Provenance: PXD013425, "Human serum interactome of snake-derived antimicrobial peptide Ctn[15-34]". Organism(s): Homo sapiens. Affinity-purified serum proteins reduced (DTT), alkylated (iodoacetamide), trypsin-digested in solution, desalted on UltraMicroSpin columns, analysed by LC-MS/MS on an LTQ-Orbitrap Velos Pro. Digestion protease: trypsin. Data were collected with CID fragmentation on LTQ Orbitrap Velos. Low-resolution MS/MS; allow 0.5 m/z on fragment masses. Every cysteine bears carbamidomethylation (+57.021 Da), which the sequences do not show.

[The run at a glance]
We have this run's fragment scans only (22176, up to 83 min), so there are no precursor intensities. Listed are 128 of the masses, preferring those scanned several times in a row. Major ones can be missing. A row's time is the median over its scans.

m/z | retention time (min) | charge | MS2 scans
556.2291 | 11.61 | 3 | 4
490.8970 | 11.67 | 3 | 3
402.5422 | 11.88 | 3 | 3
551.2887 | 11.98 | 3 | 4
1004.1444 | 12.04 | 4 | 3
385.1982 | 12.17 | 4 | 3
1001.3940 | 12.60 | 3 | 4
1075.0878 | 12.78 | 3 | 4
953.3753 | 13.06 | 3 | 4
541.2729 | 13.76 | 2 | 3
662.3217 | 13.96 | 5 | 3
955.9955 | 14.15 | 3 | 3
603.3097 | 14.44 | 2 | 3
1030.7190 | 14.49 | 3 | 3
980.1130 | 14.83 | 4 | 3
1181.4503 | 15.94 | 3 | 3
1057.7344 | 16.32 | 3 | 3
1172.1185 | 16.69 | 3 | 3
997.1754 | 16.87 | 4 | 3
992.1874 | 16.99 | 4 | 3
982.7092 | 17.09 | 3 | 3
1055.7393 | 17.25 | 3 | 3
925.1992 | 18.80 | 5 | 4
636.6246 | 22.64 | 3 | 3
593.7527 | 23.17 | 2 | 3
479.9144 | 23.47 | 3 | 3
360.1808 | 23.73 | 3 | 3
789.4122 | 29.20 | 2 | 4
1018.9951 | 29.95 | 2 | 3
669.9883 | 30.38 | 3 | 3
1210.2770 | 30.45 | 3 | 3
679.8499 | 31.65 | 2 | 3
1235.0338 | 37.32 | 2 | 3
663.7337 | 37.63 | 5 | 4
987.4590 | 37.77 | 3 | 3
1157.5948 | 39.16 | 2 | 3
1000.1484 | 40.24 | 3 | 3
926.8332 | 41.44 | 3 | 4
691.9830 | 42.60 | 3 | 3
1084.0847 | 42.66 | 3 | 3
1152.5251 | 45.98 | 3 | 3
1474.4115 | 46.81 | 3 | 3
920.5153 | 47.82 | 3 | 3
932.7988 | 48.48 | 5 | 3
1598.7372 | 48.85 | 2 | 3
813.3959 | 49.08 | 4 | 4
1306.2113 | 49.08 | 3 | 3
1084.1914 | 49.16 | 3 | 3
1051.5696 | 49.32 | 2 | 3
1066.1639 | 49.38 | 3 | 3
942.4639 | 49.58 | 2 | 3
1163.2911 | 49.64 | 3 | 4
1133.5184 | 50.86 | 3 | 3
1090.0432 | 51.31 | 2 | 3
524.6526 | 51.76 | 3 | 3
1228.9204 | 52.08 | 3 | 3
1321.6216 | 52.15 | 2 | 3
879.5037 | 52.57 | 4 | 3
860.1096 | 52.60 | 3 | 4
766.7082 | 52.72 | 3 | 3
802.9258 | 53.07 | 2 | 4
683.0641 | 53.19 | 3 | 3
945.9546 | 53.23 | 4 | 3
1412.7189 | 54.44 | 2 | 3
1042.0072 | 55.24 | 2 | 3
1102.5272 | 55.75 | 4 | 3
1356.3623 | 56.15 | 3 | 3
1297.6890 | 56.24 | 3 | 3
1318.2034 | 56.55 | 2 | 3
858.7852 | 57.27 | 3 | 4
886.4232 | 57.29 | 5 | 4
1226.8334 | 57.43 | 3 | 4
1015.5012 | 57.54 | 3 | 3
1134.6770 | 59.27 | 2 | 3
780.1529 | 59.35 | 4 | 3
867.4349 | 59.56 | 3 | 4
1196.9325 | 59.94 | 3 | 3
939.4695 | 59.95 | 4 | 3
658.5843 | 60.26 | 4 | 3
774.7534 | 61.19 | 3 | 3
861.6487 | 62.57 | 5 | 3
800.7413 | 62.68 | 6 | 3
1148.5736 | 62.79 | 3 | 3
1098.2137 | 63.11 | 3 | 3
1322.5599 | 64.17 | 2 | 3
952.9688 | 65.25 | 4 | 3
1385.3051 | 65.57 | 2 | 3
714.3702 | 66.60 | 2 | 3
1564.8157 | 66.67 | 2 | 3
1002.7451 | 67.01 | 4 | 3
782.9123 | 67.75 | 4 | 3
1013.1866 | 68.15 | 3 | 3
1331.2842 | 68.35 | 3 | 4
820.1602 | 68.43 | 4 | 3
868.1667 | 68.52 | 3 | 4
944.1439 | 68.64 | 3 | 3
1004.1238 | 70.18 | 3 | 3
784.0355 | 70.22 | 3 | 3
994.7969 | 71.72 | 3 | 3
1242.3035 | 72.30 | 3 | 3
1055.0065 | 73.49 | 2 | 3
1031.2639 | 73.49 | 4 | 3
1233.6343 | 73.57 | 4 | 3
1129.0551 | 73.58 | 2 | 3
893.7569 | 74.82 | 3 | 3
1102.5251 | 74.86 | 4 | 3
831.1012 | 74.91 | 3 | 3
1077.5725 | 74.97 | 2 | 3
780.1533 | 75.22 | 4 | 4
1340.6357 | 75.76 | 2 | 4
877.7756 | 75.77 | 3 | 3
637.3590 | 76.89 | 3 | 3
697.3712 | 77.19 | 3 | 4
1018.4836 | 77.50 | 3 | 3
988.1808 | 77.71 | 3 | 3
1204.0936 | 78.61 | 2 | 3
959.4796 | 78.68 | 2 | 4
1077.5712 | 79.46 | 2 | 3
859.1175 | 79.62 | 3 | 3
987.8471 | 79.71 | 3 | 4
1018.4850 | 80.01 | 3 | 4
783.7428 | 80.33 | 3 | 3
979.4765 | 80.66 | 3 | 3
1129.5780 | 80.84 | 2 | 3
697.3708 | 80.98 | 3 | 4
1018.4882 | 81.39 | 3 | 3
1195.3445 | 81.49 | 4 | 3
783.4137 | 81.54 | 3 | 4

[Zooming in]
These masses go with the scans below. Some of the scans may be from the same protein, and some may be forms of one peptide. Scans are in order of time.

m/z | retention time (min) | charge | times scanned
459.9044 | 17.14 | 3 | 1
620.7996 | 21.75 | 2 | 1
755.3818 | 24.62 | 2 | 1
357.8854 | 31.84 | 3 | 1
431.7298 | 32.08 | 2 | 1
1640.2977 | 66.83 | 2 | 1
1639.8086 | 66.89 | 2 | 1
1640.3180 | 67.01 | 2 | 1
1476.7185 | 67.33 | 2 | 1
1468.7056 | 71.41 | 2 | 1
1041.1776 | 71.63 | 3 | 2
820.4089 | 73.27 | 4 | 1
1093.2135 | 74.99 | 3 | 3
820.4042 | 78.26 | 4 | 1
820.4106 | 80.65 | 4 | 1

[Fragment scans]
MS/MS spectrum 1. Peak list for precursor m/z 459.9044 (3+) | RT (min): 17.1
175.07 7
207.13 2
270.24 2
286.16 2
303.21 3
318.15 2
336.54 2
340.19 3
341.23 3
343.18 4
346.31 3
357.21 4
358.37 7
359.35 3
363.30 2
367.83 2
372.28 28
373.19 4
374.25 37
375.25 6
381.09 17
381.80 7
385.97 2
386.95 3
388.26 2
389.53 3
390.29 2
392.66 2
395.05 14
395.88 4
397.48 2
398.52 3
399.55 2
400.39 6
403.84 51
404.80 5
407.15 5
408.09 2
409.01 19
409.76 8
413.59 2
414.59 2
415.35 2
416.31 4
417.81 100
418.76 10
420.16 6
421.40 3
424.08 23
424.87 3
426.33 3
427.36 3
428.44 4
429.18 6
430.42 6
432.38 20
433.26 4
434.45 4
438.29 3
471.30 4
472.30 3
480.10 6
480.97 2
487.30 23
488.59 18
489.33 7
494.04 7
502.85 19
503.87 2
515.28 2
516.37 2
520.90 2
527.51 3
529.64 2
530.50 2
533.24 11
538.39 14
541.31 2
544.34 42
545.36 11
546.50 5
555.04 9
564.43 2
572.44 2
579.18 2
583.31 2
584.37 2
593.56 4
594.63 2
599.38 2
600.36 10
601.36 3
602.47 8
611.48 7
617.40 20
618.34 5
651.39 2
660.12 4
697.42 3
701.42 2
Peptide matches:
1. RLSNEN[Ammonia-loss]HGIAQR: 0.70
Protein: Inter-alpha-trypsin inhibitor heavy chain H2 (ITIH2, P19823), if the peptide is right
Identified fragments:
mz,ion
175.07,y1
270.24,b2
303.21,y2
374.25,y3
375.25,y3 13C
409.01,b7-18^2+
417.81,b7^2+
471.30,b4
487.30,y4
538.39,b10^2+
544.34,y5
545.36,y5 13C
555.04,y10^2+
600.36,b5
601.36,b5 13C
697.42,b6

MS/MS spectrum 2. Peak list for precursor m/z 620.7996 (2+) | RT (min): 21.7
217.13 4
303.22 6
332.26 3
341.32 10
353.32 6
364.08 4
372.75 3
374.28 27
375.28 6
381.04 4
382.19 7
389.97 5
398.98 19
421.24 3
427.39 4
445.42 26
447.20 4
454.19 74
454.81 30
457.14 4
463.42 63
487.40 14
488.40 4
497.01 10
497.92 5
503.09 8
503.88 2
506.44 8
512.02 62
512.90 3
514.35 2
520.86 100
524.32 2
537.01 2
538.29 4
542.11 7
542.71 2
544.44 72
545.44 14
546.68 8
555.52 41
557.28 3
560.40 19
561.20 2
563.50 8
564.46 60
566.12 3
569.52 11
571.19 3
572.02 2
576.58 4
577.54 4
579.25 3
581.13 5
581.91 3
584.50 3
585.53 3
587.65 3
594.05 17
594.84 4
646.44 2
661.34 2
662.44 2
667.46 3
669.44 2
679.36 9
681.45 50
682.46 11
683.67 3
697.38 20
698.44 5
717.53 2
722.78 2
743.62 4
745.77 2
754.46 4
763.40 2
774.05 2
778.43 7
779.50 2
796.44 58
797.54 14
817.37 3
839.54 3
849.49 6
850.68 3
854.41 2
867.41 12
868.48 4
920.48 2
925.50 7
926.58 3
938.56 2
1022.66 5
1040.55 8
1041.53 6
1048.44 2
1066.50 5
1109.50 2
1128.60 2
Peptide matches:
1. LSN[Deamidated]EN[Deamidated]HGIAQR: 0.99
Protein: Inter-alpha-trypsin inhibitor heavy chain H2 (ITIH2, P19823)
Identified fragments:
mz,ion
303.22,y2
341.32,y6^2+
374.28,y3
375.28,y3 13C
398.98,y7^2+
445.42,b4
463.42,y8^2+
487.40,y4
488.40,y4 13C
512.02,y9-18^2+
520.86,y9^2+
544.44,y5
545.44,y5 13C
555.52,y10-18^2+
560.40,b5
561.20,b5 13C
564.46,y10^2+
679.36,b6-18
681.45,y6
682.46,y6 13C
697.38,b6
698.44,b6 13C
754.46,b7
796.44,y7
797.54,y7 13C
849.49,b8-18
850.68,b8-18 13C
867.41,b8
868.48,b8 13C
920.48,b9-18
925.50,y8
926.58,y8 13C
938.56,b9
1040.55,y9
1041.53,y9 13C
1066.50,b10

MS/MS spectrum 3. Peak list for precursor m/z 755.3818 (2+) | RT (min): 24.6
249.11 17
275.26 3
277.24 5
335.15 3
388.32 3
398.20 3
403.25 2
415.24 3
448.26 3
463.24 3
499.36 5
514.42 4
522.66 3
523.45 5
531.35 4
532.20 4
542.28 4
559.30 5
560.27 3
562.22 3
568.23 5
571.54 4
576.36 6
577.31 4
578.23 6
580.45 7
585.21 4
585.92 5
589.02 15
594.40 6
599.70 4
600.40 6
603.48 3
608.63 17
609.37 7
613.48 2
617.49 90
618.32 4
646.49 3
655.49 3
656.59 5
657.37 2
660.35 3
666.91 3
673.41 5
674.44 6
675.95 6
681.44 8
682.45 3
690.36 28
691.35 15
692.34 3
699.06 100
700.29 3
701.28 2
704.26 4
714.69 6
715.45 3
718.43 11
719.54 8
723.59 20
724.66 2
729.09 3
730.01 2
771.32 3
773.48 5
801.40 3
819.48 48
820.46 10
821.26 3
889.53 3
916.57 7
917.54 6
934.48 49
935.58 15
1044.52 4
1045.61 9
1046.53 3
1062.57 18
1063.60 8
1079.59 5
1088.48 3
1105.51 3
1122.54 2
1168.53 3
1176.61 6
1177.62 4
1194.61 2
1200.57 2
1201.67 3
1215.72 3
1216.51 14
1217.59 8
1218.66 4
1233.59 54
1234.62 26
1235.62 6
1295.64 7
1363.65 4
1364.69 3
Peptide matches:
1. IYGNQDTS[Formyl]SQLKK: 0.60
2. IYGNQDT[Formyl]SSQLKK: 0.25
3. IYGNQDTSS[Formyl]QLKK: 0.05
The peaks do not settle the modification site.
Protein: Inter-alpha-trypsin inhibitor heavy chain H2 (ITIH2, P19823)
Identified fragments (top candidate):
mz,ion
249.11,a2
275.26,y2
277.24,b2
388.32,y3
448.26,b4
499.36,y4-17
559.30,b5-17
576.36,b5
589.02,y10^2+
603.48,y5
617.49,y11^2+
691.35,b6
692.34,b6 13C
699.06,y12^2+
718.43,y6
819.48,y7
820.46,y7 13C
916.57,y8-18
934.48,y8
935.58,y8 13C
1044.52,y9-18
1045.61,y9-17
1046.53,y9-17 13C
1062.57,y9
1063.60,y9 13C
1105.51,b10-17
1122.54,b10
1176.61,y10
1177.62,y10 13C
1216.51,y11-17
1233.59,y11
1234.62,y11 13C
1235.62,b11
1363.65,b12
1364.69,b12 13C

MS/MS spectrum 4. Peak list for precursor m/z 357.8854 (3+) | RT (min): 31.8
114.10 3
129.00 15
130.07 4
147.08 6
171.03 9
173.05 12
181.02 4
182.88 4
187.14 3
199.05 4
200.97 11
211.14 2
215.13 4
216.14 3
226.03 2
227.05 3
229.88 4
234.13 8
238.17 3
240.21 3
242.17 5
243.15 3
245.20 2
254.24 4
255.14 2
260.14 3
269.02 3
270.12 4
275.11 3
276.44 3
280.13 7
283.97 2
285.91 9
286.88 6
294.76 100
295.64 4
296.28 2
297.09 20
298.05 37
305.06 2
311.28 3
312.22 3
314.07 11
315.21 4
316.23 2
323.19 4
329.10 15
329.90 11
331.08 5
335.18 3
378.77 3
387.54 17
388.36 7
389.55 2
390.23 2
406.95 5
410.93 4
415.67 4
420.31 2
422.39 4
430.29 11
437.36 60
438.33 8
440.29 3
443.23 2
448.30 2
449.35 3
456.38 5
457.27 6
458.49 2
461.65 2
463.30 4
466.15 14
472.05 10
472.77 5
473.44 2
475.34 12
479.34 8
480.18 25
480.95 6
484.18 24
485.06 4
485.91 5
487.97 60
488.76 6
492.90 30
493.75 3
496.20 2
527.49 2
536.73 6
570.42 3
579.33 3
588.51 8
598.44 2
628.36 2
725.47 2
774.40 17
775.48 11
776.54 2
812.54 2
Peptide matches:
1. PTVGELKLSK: 0.99
Protein: Inter-alpha-trypsin inhibitor heavy chain H2 (ITIH2, P19823)
Identified fragments:
mz,ion
129.00,y1-18
147.08,y1
171.03,a2
199.05,b2
294.76,y5^2+
298.05,b3
329.10,y3-18
387.54,y7^2+
437.36,y8^2+
466.15,b5-18
475.34,y4
484.18,b5
485.06,b5 13C
487.97,y9^2+
588.51,y5
725.47,b7
774.40,y7

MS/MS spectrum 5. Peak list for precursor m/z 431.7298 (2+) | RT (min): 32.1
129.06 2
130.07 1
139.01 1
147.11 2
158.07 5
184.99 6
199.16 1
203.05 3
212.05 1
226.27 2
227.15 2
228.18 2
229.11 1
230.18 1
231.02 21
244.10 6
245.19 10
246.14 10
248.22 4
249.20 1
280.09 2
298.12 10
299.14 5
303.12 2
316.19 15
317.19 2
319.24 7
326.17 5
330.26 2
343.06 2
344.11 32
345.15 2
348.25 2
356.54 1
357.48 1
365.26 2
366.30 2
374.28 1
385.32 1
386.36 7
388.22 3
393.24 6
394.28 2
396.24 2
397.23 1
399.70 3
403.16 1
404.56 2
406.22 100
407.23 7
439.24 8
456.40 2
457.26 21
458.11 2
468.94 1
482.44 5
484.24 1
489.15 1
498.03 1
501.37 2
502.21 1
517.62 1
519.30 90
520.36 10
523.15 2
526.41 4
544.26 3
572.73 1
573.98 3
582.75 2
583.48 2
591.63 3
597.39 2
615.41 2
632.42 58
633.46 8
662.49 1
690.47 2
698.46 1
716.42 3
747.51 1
Peptide matches:
1. N[Deamidated]DLISATK: 0.99
Protein: Inter-alpha-trypsin inhibitor heavy chain H2 (ITIH2, P19823) (or a close relative)
Identified fragments:
mz,ion
129.06,y1-18
147.11,y1
203.05,a2
231.02,b2
248.22,y2
316.19,a3
319.24,y3
326.17,b3-18
344.11,b3
388.22,y4-18
406.22,y4
407.23,y4 13C
439.24,b4-18
457.26,b4
458.11,b4 13C
519.30,y5
520.36,y5 13C
544.26,b5
597.39,b6-18
632.42,y6
633.46,y6 13C
716.42,b7

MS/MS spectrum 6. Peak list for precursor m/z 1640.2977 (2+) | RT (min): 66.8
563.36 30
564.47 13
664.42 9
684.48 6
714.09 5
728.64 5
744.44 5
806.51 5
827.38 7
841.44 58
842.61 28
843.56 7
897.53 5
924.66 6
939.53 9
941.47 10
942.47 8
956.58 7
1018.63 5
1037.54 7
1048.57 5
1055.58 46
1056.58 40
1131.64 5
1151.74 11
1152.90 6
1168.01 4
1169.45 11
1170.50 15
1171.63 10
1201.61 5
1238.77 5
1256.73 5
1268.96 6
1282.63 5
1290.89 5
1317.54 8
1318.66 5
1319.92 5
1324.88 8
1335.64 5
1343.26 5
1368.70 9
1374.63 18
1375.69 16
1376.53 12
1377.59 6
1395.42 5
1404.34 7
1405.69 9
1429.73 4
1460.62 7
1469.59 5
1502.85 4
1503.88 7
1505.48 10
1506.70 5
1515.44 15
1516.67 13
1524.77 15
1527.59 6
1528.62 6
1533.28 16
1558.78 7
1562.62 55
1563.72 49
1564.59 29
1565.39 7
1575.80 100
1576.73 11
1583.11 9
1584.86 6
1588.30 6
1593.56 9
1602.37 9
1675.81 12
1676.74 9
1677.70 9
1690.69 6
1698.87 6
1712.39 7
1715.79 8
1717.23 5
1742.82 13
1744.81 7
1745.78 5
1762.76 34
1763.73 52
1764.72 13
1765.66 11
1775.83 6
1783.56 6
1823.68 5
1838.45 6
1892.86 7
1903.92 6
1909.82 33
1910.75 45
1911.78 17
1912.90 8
Peptide matches:
1. NVKENIQDN[Deamidated]ISLFSLGMGFDVDYDFLKR selected as M+1: 0.70
2. NVKENIQ[Deamidated]DNISLFSLGMGFDVDYDFLKR selected as M+1: 0.20
Protein: Inter-alpha-trypsin inhibitor heavy chain H2 (ITIH2, P19823)
Identified fragments (top candidate):
mz,ion
563.36,y4
564.47,y4 13C
841.44,y6
842.61,y6 13C
939.53,y7-17
941.47,b8
956.58,y7
1037.54,y8-18
1055.58,y8
1169.45,b10
1170.50,y9
1171.63,y9 13C
1256.73,b11
1317.54,y10
1318.66,y10 13C
1374.63,y11
1375.69,y11 13C
1505.48,y12
1533.28,y26^2+
1562.62,y13
1563.72,y13 13C
1583.11,y27^2+
1675.81,y14
1676.74,y14 13C
1698.87,b15-18
1744.81,y15-18
1762.76,y15
1892.86,y16-17
1909.82,y16
1910.75,y16 13C

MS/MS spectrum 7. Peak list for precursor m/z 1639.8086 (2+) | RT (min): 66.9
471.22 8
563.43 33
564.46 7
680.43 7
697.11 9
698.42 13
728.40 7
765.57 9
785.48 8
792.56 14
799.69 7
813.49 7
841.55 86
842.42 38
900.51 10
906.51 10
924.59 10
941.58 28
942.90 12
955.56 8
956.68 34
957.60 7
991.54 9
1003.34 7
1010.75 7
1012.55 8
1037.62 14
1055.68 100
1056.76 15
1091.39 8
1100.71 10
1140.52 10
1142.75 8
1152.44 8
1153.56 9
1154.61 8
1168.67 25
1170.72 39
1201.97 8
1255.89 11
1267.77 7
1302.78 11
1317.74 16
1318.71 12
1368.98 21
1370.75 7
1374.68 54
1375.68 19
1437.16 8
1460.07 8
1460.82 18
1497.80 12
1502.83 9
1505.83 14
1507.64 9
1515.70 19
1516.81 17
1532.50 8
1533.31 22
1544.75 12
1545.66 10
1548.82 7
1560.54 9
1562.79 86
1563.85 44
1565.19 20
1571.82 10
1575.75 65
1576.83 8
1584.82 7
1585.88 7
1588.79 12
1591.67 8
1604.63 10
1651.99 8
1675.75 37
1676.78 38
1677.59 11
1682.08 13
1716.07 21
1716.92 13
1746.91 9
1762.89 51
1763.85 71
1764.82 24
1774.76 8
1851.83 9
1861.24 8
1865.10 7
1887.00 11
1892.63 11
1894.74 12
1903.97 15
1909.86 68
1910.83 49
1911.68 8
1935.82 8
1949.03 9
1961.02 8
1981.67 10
Peptide matches:
1. NVKENIQDNISLFSLGMGFDVDYDFLKR selected as M+1: 0.98
Protein: Inter-alpha-trypsin inhibitor heavy chain H2 (ITIH2, P19823)
Identified fragments:
mz,ion
471.22,b4
563.43,y4
564.46,y4 13C
680.43,b6-18
698.42,b6
841.55,y6
842.42,y6 13C
924.59,b8-17
941.58,b8
955.56,y16^2+
956.68,y7
957.60,y7 13C
1037.62,b9-18 or y8-18
1055.68,y8 or b9
1153.56,y9-17
1154.61,y9-17 13C
1168.67,b10
1170.72,y9
1255.89,b11
1317.74,y10
1318.71,y10 13C
1368.98,b12
1374.68,y11
1375.68,y11 13C
1497.80,b13-18
1505.83,y12
1515.70,b13
1516.81,b13 13C
1544.75,y13-18
1545.66,y13-18 13C
1562.79,y13
1563.85,y13 13C
1584.82,b14-18
1675.75,y14
1676.78,y14 13C
1716.07,b15
1716.92,b15 13C
1762.89,y15
1887.00,b17-17
1903.97,b17
1909.86,y16
1910.83,y16 13C
1961.02,b18

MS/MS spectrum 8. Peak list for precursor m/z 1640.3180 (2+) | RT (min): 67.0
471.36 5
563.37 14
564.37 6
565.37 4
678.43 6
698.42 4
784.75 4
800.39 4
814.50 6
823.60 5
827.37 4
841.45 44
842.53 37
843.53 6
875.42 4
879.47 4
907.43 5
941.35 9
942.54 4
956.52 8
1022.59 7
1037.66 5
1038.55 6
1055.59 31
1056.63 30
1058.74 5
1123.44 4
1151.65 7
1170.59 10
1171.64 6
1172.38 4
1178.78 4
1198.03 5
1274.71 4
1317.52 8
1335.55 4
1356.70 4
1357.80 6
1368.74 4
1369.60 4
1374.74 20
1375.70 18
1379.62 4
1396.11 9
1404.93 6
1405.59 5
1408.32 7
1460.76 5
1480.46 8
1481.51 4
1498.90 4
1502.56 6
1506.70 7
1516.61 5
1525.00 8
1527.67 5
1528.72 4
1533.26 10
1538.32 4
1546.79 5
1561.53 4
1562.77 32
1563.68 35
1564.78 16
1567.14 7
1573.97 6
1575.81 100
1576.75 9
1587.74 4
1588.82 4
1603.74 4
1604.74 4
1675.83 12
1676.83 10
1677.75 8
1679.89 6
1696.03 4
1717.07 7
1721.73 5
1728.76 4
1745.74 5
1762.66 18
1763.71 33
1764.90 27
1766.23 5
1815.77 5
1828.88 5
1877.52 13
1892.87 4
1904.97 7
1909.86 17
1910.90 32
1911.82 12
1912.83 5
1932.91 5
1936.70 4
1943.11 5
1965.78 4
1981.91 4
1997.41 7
Peptide matches:
1. NVKENIQDN[Deamidated]ISLFSLGMGFDVDYDFLKR selected as M+1: 0.60
2. NVKENIQ[Deamidated]DNISLFSLGMGFDVDYDFLKR selected as M+1: 0.15
3. NVKEN[Deamidated]IQDNISLFSLGMGFDVDYDFLKR selected as M+1: 0.10
Protein: Inter-alpha-trypsin inhibitor heavy chain H2 (ITIH2, P19823)
Identified fragments (top candidate):
mz,ion
471.36,b4
563.37,y4
564.37,y4 13C
678.43,y5
698.42,b6
841.45,y6
941.35,b8
942.54,b8 13C
956.52,y7
1055.59,y8
1151.65,b10-18
1170.59,y9
1171.64,y9 13C
1317.52,y10
1356.70,y11-18
1374.74,y11
1375.70,y11 13C
1498.90,b13-18
1533.26,y26^2+
1562.77,y13
1563.68,y13 13C
1575.81,a14
1603.74,b14
1604.74,b14 13C
1675.83,y14
1676.83,y14 13C
1762.66,y15
1892.87,y16-17
1904.97,b17
1909.86,y16

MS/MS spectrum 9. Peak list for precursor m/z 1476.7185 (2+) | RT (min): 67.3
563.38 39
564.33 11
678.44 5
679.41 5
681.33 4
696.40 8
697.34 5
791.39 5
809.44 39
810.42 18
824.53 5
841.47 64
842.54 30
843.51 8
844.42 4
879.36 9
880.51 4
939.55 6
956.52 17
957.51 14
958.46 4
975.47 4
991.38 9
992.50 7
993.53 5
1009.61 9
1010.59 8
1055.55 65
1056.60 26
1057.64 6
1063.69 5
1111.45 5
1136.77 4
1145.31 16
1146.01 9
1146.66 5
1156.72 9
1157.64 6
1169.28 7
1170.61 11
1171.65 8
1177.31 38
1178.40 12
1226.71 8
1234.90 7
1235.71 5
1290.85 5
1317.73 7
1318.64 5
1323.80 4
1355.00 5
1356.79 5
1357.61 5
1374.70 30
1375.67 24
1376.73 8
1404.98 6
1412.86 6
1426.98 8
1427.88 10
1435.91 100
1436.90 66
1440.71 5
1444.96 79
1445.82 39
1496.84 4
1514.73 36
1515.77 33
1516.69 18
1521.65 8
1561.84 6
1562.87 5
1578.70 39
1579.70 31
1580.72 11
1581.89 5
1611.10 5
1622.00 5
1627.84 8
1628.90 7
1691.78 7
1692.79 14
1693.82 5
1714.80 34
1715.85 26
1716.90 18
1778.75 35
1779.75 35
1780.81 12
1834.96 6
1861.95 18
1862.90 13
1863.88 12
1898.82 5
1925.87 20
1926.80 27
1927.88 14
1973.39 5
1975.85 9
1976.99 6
Peptide matches:
1. ENIQDNISLFSLGM[Oxidation]GFDVDYDFLKR: 0.90
Protein: Inter-alpha-trypsin inhibitor heavy chain H2 (ITIH2, P19823)
Identified fragments:
mz,ion
563.38,y4
564.33,y4 13C
678.44,y5
696.40,b6-18
809.44,b7-18
841.47,y6
842.54,y6 13C
939.55,y7-17
956.52,y7
1009.61,b9-18
1055.55,y8
1056.60,y8 13C
1063.69,y18^2+
1146.66,a10
1170.61,y9
1171.65,y9 13C
1177.31,y20^2+
1317.73,y10
1318.64,y10 13C
1374.70,y11 or b12
1521.65,y12
1578.70,y13
1579.70,y13 13C
1691.78,y14
1778.75,y15
1779.75,y15 13C
1925.87,y16
1926.80,y16 13C

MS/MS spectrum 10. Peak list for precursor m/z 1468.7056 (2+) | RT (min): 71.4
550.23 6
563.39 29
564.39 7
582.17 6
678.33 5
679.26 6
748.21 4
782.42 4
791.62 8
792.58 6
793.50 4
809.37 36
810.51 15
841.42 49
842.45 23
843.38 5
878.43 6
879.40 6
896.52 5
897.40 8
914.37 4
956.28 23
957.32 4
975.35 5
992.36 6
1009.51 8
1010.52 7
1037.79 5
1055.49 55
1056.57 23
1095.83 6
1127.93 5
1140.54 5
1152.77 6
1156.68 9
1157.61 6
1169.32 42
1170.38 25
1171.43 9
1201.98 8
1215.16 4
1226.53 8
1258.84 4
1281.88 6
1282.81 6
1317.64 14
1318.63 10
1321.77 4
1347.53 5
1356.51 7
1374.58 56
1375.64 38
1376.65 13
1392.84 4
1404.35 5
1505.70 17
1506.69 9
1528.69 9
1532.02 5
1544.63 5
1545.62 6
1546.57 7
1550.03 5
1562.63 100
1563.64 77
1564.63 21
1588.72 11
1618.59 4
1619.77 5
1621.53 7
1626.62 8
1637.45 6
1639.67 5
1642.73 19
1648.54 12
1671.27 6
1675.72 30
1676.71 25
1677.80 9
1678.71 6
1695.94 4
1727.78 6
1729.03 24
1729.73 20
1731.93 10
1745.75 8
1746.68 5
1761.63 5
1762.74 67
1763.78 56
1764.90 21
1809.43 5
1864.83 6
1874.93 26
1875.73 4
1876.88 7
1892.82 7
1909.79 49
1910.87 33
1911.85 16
Compared with scan 9, this peptide measures about 16.03 Da lighter. Recurring here: that scan's y4, y5, y6, y7, y8 and y10. Shifted by that mass: scan 9's y12 to 1505.70, y13 to 1562.63, y14 to 1675.72, y15 to 1762.74, y16 to 1909.79.
Peptide matches:
1. ENIQDNISLFSLGMGFDVDYDFLKR: 0.99
Protein: Inter-alpha-trypsin inhibitor heavy chain H2 (ITIH2, P19823)
Identified fragments:
mz,ion
563.39,y4
564.39,y4 13C
582.17,b5-18
678.33,y5
809.37,b7-18
810.51,b7-18 13C
841.42,y6
842.45,y6 13C
897.40,b8-17
914.37,b8
956.28,y7
957.32,y7 13C
1009.51,b9-18
1055.49,y8
1056.57,y8 13C
1169.32,y20^2+
1226.53,y21^2+
1317.64,y10
1318.63,y10 13C
1374.58,y11 or b12
1505.70,y12
1506.69,y12 13C
1562.63,y13
1563.64,y13 13C
1619.77,b15
1675.72,y14
1676.71,y14 13C
1745.75,y15-17
1746.68,y15-17 13C
1762.74,y15
1763.78,y15 13C
1864.83,b17-17
1892.82,y16-17
1909.79,y16
1910.87,y16 13C

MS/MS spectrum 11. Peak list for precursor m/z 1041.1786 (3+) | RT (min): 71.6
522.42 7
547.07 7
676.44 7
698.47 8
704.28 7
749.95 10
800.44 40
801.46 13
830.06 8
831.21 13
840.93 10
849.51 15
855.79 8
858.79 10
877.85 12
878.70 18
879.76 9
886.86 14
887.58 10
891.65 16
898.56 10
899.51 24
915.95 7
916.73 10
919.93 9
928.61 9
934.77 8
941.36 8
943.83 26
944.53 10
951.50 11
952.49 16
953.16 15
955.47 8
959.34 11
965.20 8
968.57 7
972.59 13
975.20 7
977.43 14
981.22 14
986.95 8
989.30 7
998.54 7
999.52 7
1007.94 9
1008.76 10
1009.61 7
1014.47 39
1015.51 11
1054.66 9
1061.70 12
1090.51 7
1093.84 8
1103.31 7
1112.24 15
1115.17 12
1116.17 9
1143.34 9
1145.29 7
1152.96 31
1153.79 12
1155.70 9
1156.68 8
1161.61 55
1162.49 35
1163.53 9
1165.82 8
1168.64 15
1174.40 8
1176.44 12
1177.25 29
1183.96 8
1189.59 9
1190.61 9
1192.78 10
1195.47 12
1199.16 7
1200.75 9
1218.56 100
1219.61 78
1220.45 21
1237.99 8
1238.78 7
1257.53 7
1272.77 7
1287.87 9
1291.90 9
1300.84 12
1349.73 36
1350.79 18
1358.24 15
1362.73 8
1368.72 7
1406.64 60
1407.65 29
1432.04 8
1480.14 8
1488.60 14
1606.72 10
Peptide matches:
1. NVKENIQDNISLFSLGMGFDVDYDFLK: 0.99
Protein: Inter-alpha-trypsin inhibitor heavy chain H2 (ITIH2, P19823)
Identified fragments:
mz,ion
522.42,y4
698.47,b6
800.44,y6
801.46,y6 13C
849.51,b15-18^2+
858.79,b15^2+
899.51,y7
952.49,b17^2+
968.57,y17-18^2+
977.43,y17^2+
981.22,b18^2+
1014.47,y8
1015.51,y8 13C
1054.66,b19^2+
1112.24,b20^2+
1152.96,b21-18^2+ or b21-17^2+
1161.61,y9
1162.49,y9 13C
1168.64,b10
1218.56,y10
1219.61,y10 13C
1300.84,b23^2+
1349.73,y11
1358.24,b24^2+
1368.72,b12
1406.64,y12
1407.65,y12 13C
1432.04,b25^2+
1488.60,b26^2+
1606.72,y14

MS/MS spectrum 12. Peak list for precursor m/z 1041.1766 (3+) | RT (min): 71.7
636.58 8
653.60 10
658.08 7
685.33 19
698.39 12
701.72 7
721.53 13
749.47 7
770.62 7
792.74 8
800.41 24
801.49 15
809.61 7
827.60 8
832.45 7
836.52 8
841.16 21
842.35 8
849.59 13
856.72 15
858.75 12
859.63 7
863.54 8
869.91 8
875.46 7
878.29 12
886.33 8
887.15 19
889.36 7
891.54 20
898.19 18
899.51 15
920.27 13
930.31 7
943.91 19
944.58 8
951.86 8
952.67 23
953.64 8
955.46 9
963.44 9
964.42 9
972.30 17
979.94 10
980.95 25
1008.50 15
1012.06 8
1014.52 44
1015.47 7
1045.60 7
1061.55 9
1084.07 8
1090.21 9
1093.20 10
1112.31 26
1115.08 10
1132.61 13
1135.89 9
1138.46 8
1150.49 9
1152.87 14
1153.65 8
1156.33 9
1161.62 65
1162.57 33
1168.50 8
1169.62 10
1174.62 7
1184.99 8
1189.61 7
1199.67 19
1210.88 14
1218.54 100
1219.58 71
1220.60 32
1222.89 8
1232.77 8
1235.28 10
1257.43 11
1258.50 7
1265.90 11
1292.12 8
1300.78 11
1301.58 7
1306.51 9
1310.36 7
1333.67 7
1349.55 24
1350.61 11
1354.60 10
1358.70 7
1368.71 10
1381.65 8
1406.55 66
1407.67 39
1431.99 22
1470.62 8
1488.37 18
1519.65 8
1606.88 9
Same precursor as scan 11 and at about the same time. Recurring here: scan 11's b26^2+, y6, y7, y8, y10, y11, y12 and y14.
Peptide matches:
1. NVKENIQDNISLFSLGMGFDVDYDFLK: 0.99
Protein: Inter-alpha-trypsin inhibitor heavy chain H2 (ITIH2, P19823)
Identified fragments:
mz,ion
685.33,y5
698.39,b6
749.47,b13-18^2+
800.41,y6
801.49,y6 13C
849.59,b15-18^2+
858.75,b15^2+
887.15,b16^2+
899.51,y7
952.67,b17^2+
980.95,b18^2+
1014.52,y8
1015.47,y8 13C
1045.60,b19-18^2+
1112.31,b20^2+
1161.62,y9 or b21^2+
1168.50,b10
1218.54,y10
1219.58,y10 13C
1300.78,b23^2+
1349.55,y11
1350.61,y11 13C
1368.71,b12
1406.55,y12
1407.67,y12 13C
1431.99,b25^2+
1488.37,b26^2+
1519.65,y13
1606.88,y14

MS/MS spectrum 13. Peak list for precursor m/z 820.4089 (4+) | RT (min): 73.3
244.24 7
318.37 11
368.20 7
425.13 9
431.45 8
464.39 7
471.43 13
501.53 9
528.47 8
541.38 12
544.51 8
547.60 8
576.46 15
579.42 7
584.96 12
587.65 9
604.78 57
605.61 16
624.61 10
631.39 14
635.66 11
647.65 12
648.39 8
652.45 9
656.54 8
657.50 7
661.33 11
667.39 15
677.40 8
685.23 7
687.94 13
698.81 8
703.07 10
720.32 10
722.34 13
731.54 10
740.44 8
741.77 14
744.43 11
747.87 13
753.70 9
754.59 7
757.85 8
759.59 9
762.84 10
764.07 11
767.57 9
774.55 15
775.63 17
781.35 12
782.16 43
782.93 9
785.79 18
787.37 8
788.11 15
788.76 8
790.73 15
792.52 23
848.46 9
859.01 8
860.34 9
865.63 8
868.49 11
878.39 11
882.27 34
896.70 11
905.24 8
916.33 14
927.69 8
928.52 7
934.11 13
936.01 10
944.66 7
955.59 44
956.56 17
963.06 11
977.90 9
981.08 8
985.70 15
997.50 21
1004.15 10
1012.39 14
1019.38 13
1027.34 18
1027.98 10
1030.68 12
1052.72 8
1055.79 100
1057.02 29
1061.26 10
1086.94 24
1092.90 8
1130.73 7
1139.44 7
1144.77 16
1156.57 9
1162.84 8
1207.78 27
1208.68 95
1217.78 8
Peptide matches:
1. N[Deamidated]VKENIQDNISLFSLGMGFDVDYDFLKR: 0.25
2. NVKENIQDN[Deamidated]ISLFSLGMGFDVDYDFLKR: 0.20
3. NVKENIQDNISLFSLGMGFDVDYDFLKR selected as M+1: 0.10
4. NVKEN[Deamidated]IQDNISLFSLGMGFDVDYDFLKR: 0.10
Protein: Inter-alpha-trypsin inhibitor heavy chain H2 (ITIH2, P19823), if the peptide is right
Identified fragments (top candidate):
mz,ion
661.33,y5-17
782.16,y13^2+
859.01,b15^2+
882.27,y15^2+
955.59,y16^2+
1055.79,y18^2+ or y8
1217.78,y21-18^2+

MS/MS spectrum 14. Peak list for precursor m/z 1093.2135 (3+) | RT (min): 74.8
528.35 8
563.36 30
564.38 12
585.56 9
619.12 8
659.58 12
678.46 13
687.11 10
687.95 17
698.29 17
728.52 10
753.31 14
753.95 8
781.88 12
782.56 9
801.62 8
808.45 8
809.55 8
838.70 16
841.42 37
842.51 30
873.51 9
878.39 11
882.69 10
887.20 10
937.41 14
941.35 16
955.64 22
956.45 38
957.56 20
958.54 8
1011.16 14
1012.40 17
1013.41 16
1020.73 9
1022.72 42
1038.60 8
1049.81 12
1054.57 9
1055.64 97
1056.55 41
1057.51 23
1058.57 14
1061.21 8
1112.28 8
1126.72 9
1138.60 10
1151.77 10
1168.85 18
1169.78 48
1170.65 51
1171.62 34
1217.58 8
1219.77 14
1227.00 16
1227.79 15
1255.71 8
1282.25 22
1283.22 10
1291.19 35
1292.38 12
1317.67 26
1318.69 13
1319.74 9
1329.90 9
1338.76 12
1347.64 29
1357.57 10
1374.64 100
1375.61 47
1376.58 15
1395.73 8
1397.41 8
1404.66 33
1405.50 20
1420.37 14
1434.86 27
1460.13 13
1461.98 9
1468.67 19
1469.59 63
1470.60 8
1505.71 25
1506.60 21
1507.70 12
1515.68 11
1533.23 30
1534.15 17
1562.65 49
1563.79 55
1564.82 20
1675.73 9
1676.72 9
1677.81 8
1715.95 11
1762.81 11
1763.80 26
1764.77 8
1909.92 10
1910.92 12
Relative to scan 11, this peptide measures about 156.10 Da heavier. Recurring here: scan 11's b6 and b19^2+. Shifted by that mass: that scan's y4 to 678.46 (y5 here), y6 to 956.45 (y7 here), y8 to 1170.65 (y9 here), y9 to 1317.67 (y10 here), y10 to 1374.64 (y11 here).
Peptide matches:
1. NVKENIQDNISLFSLGMGFDVDYDFLKR: 0.99
Protein: Inter-alpha-trypsin inhibitor heavy chain H2 (ITIH2, P19823)
Identified fragments:
mz,ion
528.35,b9^2+ or y8^2+
563.36,y4
564.38,y4 13C
678.46,y5
687.95,y11^2+
698.29,b6
753.31,y12^2+
781.88,y13^2+
808.45,b7-18
838.70,y14^2+
841.42,y6
887.20,b16^2+
941.35,b8
955.64,y16^2+
956.45,y7
957.56,y7 13C
1054.57,b19^2+
1055.64,y8 or y18^2+
1170.65,y9
1171.62,y9 13C
1217.58,y21-18^2+
1255.71,b11
1317.67,y10
1318.69,y10 13C
1347.64,y23^2+
1374.64,y11
1375.61,y11 13C
1404.66,y24^2+
1468.67,y25^2+
1505.71,y12
1506.60,y12 13C
1515.68,b13
1533.23,y26^2+
1562.65,y13
1563.79,y13 13C
1675.73,y14
1676.72,y14 13C
1715.95,b15
1762.81,y15
1909.92,y16
1910.92,y16 13C

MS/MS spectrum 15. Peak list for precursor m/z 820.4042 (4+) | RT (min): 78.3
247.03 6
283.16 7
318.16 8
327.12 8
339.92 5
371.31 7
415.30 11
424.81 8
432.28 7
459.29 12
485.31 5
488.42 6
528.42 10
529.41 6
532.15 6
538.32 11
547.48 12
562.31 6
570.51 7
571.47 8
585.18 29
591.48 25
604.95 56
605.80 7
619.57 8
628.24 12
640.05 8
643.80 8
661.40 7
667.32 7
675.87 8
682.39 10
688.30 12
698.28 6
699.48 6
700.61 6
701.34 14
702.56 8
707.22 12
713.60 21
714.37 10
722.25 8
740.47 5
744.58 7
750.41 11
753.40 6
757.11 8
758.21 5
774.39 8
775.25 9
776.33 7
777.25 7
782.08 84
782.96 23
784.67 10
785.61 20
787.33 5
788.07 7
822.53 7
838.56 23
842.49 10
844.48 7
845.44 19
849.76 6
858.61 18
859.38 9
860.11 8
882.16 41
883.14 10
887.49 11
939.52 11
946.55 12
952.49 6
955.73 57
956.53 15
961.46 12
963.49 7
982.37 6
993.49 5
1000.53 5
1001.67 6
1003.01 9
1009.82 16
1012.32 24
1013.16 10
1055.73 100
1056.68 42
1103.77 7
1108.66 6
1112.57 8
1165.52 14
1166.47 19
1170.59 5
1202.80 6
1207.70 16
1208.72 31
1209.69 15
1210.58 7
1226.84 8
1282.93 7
Peptide matches:
1. N[Deamidated]VKENIQDNISLFSLGMGFDVDYDFLKR: 0.40
2. NVKEN[Deamidated]IQDNISLFSLGMGFDVDYDFLKR: 0.25
3. NVKENIQDN[Deamidated]ISLFSLGMGFDVDYDFLKR: 0.20
4. NVKENIQ[Deamidated]DNISLFSLGMGFDVDYDFLKR: 0.05
The peaks do not settle the modification site.
Protein: Inter-alpha-trypsin inhibitor heavy chain H2 (ITIH2, P19823)
Identified fragments (top candidate):
mz,ion
528.42,y8^2+
682.39,b6-17
699.48,b6
782.08,y13^2+
838.56,y14^2+
882.16,y15^2+
887.49,b16^2+
939.52,y7-17
955.73,y16^2+
1012.32,y17^2+
1055.73,y8 or y18^2+
1170.59,y9
1226.84,y21^2+

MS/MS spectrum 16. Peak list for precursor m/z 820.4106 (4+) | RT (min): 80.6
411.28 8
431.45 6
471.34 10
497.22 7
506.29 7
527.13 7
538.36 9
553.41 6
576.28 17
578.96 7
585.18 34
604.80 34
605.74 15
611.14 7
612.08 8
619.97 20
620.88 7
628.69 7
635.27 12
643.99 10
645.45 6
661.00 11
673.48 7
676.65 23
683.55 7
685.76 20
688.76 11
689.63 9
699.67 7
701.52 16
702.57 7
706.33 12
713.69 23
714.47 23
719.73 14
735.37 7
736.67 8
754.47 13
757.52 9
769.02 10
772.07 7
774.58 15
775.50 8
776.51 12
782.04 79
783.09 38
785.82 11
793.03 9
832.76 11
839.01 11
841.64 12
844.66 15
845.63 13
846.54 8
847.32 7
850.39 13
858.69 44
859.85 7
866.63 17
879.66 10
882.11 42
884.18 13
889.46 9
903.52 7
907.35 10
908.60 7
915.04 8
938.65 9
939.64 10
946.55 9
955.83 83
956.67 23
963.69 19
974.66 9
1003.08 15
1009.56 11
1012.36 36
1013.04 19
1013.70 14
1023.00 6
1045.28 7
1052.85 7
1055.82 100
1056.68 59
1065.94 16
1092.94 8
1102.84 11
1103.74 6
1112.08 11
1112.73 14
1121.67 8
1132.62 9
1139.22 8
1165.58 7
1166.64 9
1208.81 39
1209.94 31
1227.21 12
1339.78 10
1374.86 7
Peptide matches:
1. NVKENIQDN[Deamidated]ISLFSLGMGFDVDYDFLKR: 0.45
2. N[Deamidated]VKENIQDNISLFSLGMGFDVDYDFLKR: 0.15
3. NVKEN[Deamidated]IQDNISLFSLGMGFDVDYDFLKR: 0.15
The peaks do not settle the modification site.
Protein: Inter-alpha-trypsin inhibitor heavy chain H2 (ITIH2, P19823), if the peptide is right
Identified fragments (top candidate):
mz,ion
471.34,b4 or b8^2+
685.76,b12^2+
782.04,y13^2+
841.64,y6
882.11,y15^2+
938.65,y7-18
939.64,y7-17
955.83,y16^2+
1012.36,y17^2+
1055.82,y8 or y18^2+
1227.21,y21^2+
1374.86,y11

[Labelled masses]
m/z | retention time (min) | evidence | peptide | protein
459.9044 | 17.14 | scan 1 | RLSNEN[Ammonia-loss]HGIAQR (uncertain) | ITIH2, if the peptide is right
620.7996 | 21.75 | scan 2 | LSN[Deamidated]EN[Deamidated]HGIAQR | ITIH2
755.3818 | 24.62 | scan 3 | IYGNQDTS[Formyl]SQLKK (site uncertain) | ITIH2
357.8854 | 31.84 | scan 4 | PTVGELKLSK | ITIH2
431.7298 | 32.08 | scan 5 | N[Deamidated]DLISATK | ITIH2 (or a close relative)
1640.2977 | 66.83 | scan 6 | NVKENIQDN[Deamidated]ISLFSLGMGFDVDYDFLKR selected as M+1 (uncertain) | ITIH2
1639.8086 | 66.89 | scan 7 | NVKENIQDNISLFSLGMGFDVDYDFLKR selected as M+1 | ITIH2
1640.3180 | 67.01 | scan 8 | NVKENIQDN[Deamidated]ISLFSLGMGFDVDYDFLKR selected as M+1 (uncertain) | ITIH2
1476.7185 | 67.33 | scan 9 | ENIQDNISLFSLGM[Oxidation]GFDVDYDFLKR | ITIH2
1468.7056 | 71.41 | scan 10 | ENIQDNISLFSLGMGFDVDYDFLKR | ITIH2
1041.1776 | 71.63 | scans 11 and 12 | NVKENIQDNISLFSLGMGFDVDYDFLK | ITIH2
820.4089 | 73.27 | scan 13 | N[Deamidated]VKENIQDNISLFSLGMGFDVDYDFLKR (only a guess) | ITIH2, if the peptide is right
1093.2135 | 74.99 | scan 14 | NVKENIQDNISLFSLGMGFDVDYDFLKR | ITIH2
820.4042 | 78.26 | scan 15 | N[Deamidated]VKENIQDNISLFSLGMGFDVDYDFLKR (site uncertain) | ITIH2
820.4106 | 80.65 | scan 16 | NVKENIQDN[Deamidated]ISLFSLGMGFDVDYDFLKR (only a guess) | ITIH2, if the peptide is right

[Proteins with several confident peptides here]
- Scans 2, 3, 4, 5, 6, 7, 8, 9, 10, 11, 12, 14 and 15: 7 peptides of Inter-alpha-trypsin inhibitor heavy chain H2 (ITIH2, P19823). These scans cover residues 360-367, 424-433 and 437-488 of its 946 residues. 1 of the peptides could also come from a close relative. Scans 1, 13 and 16 may belong here too.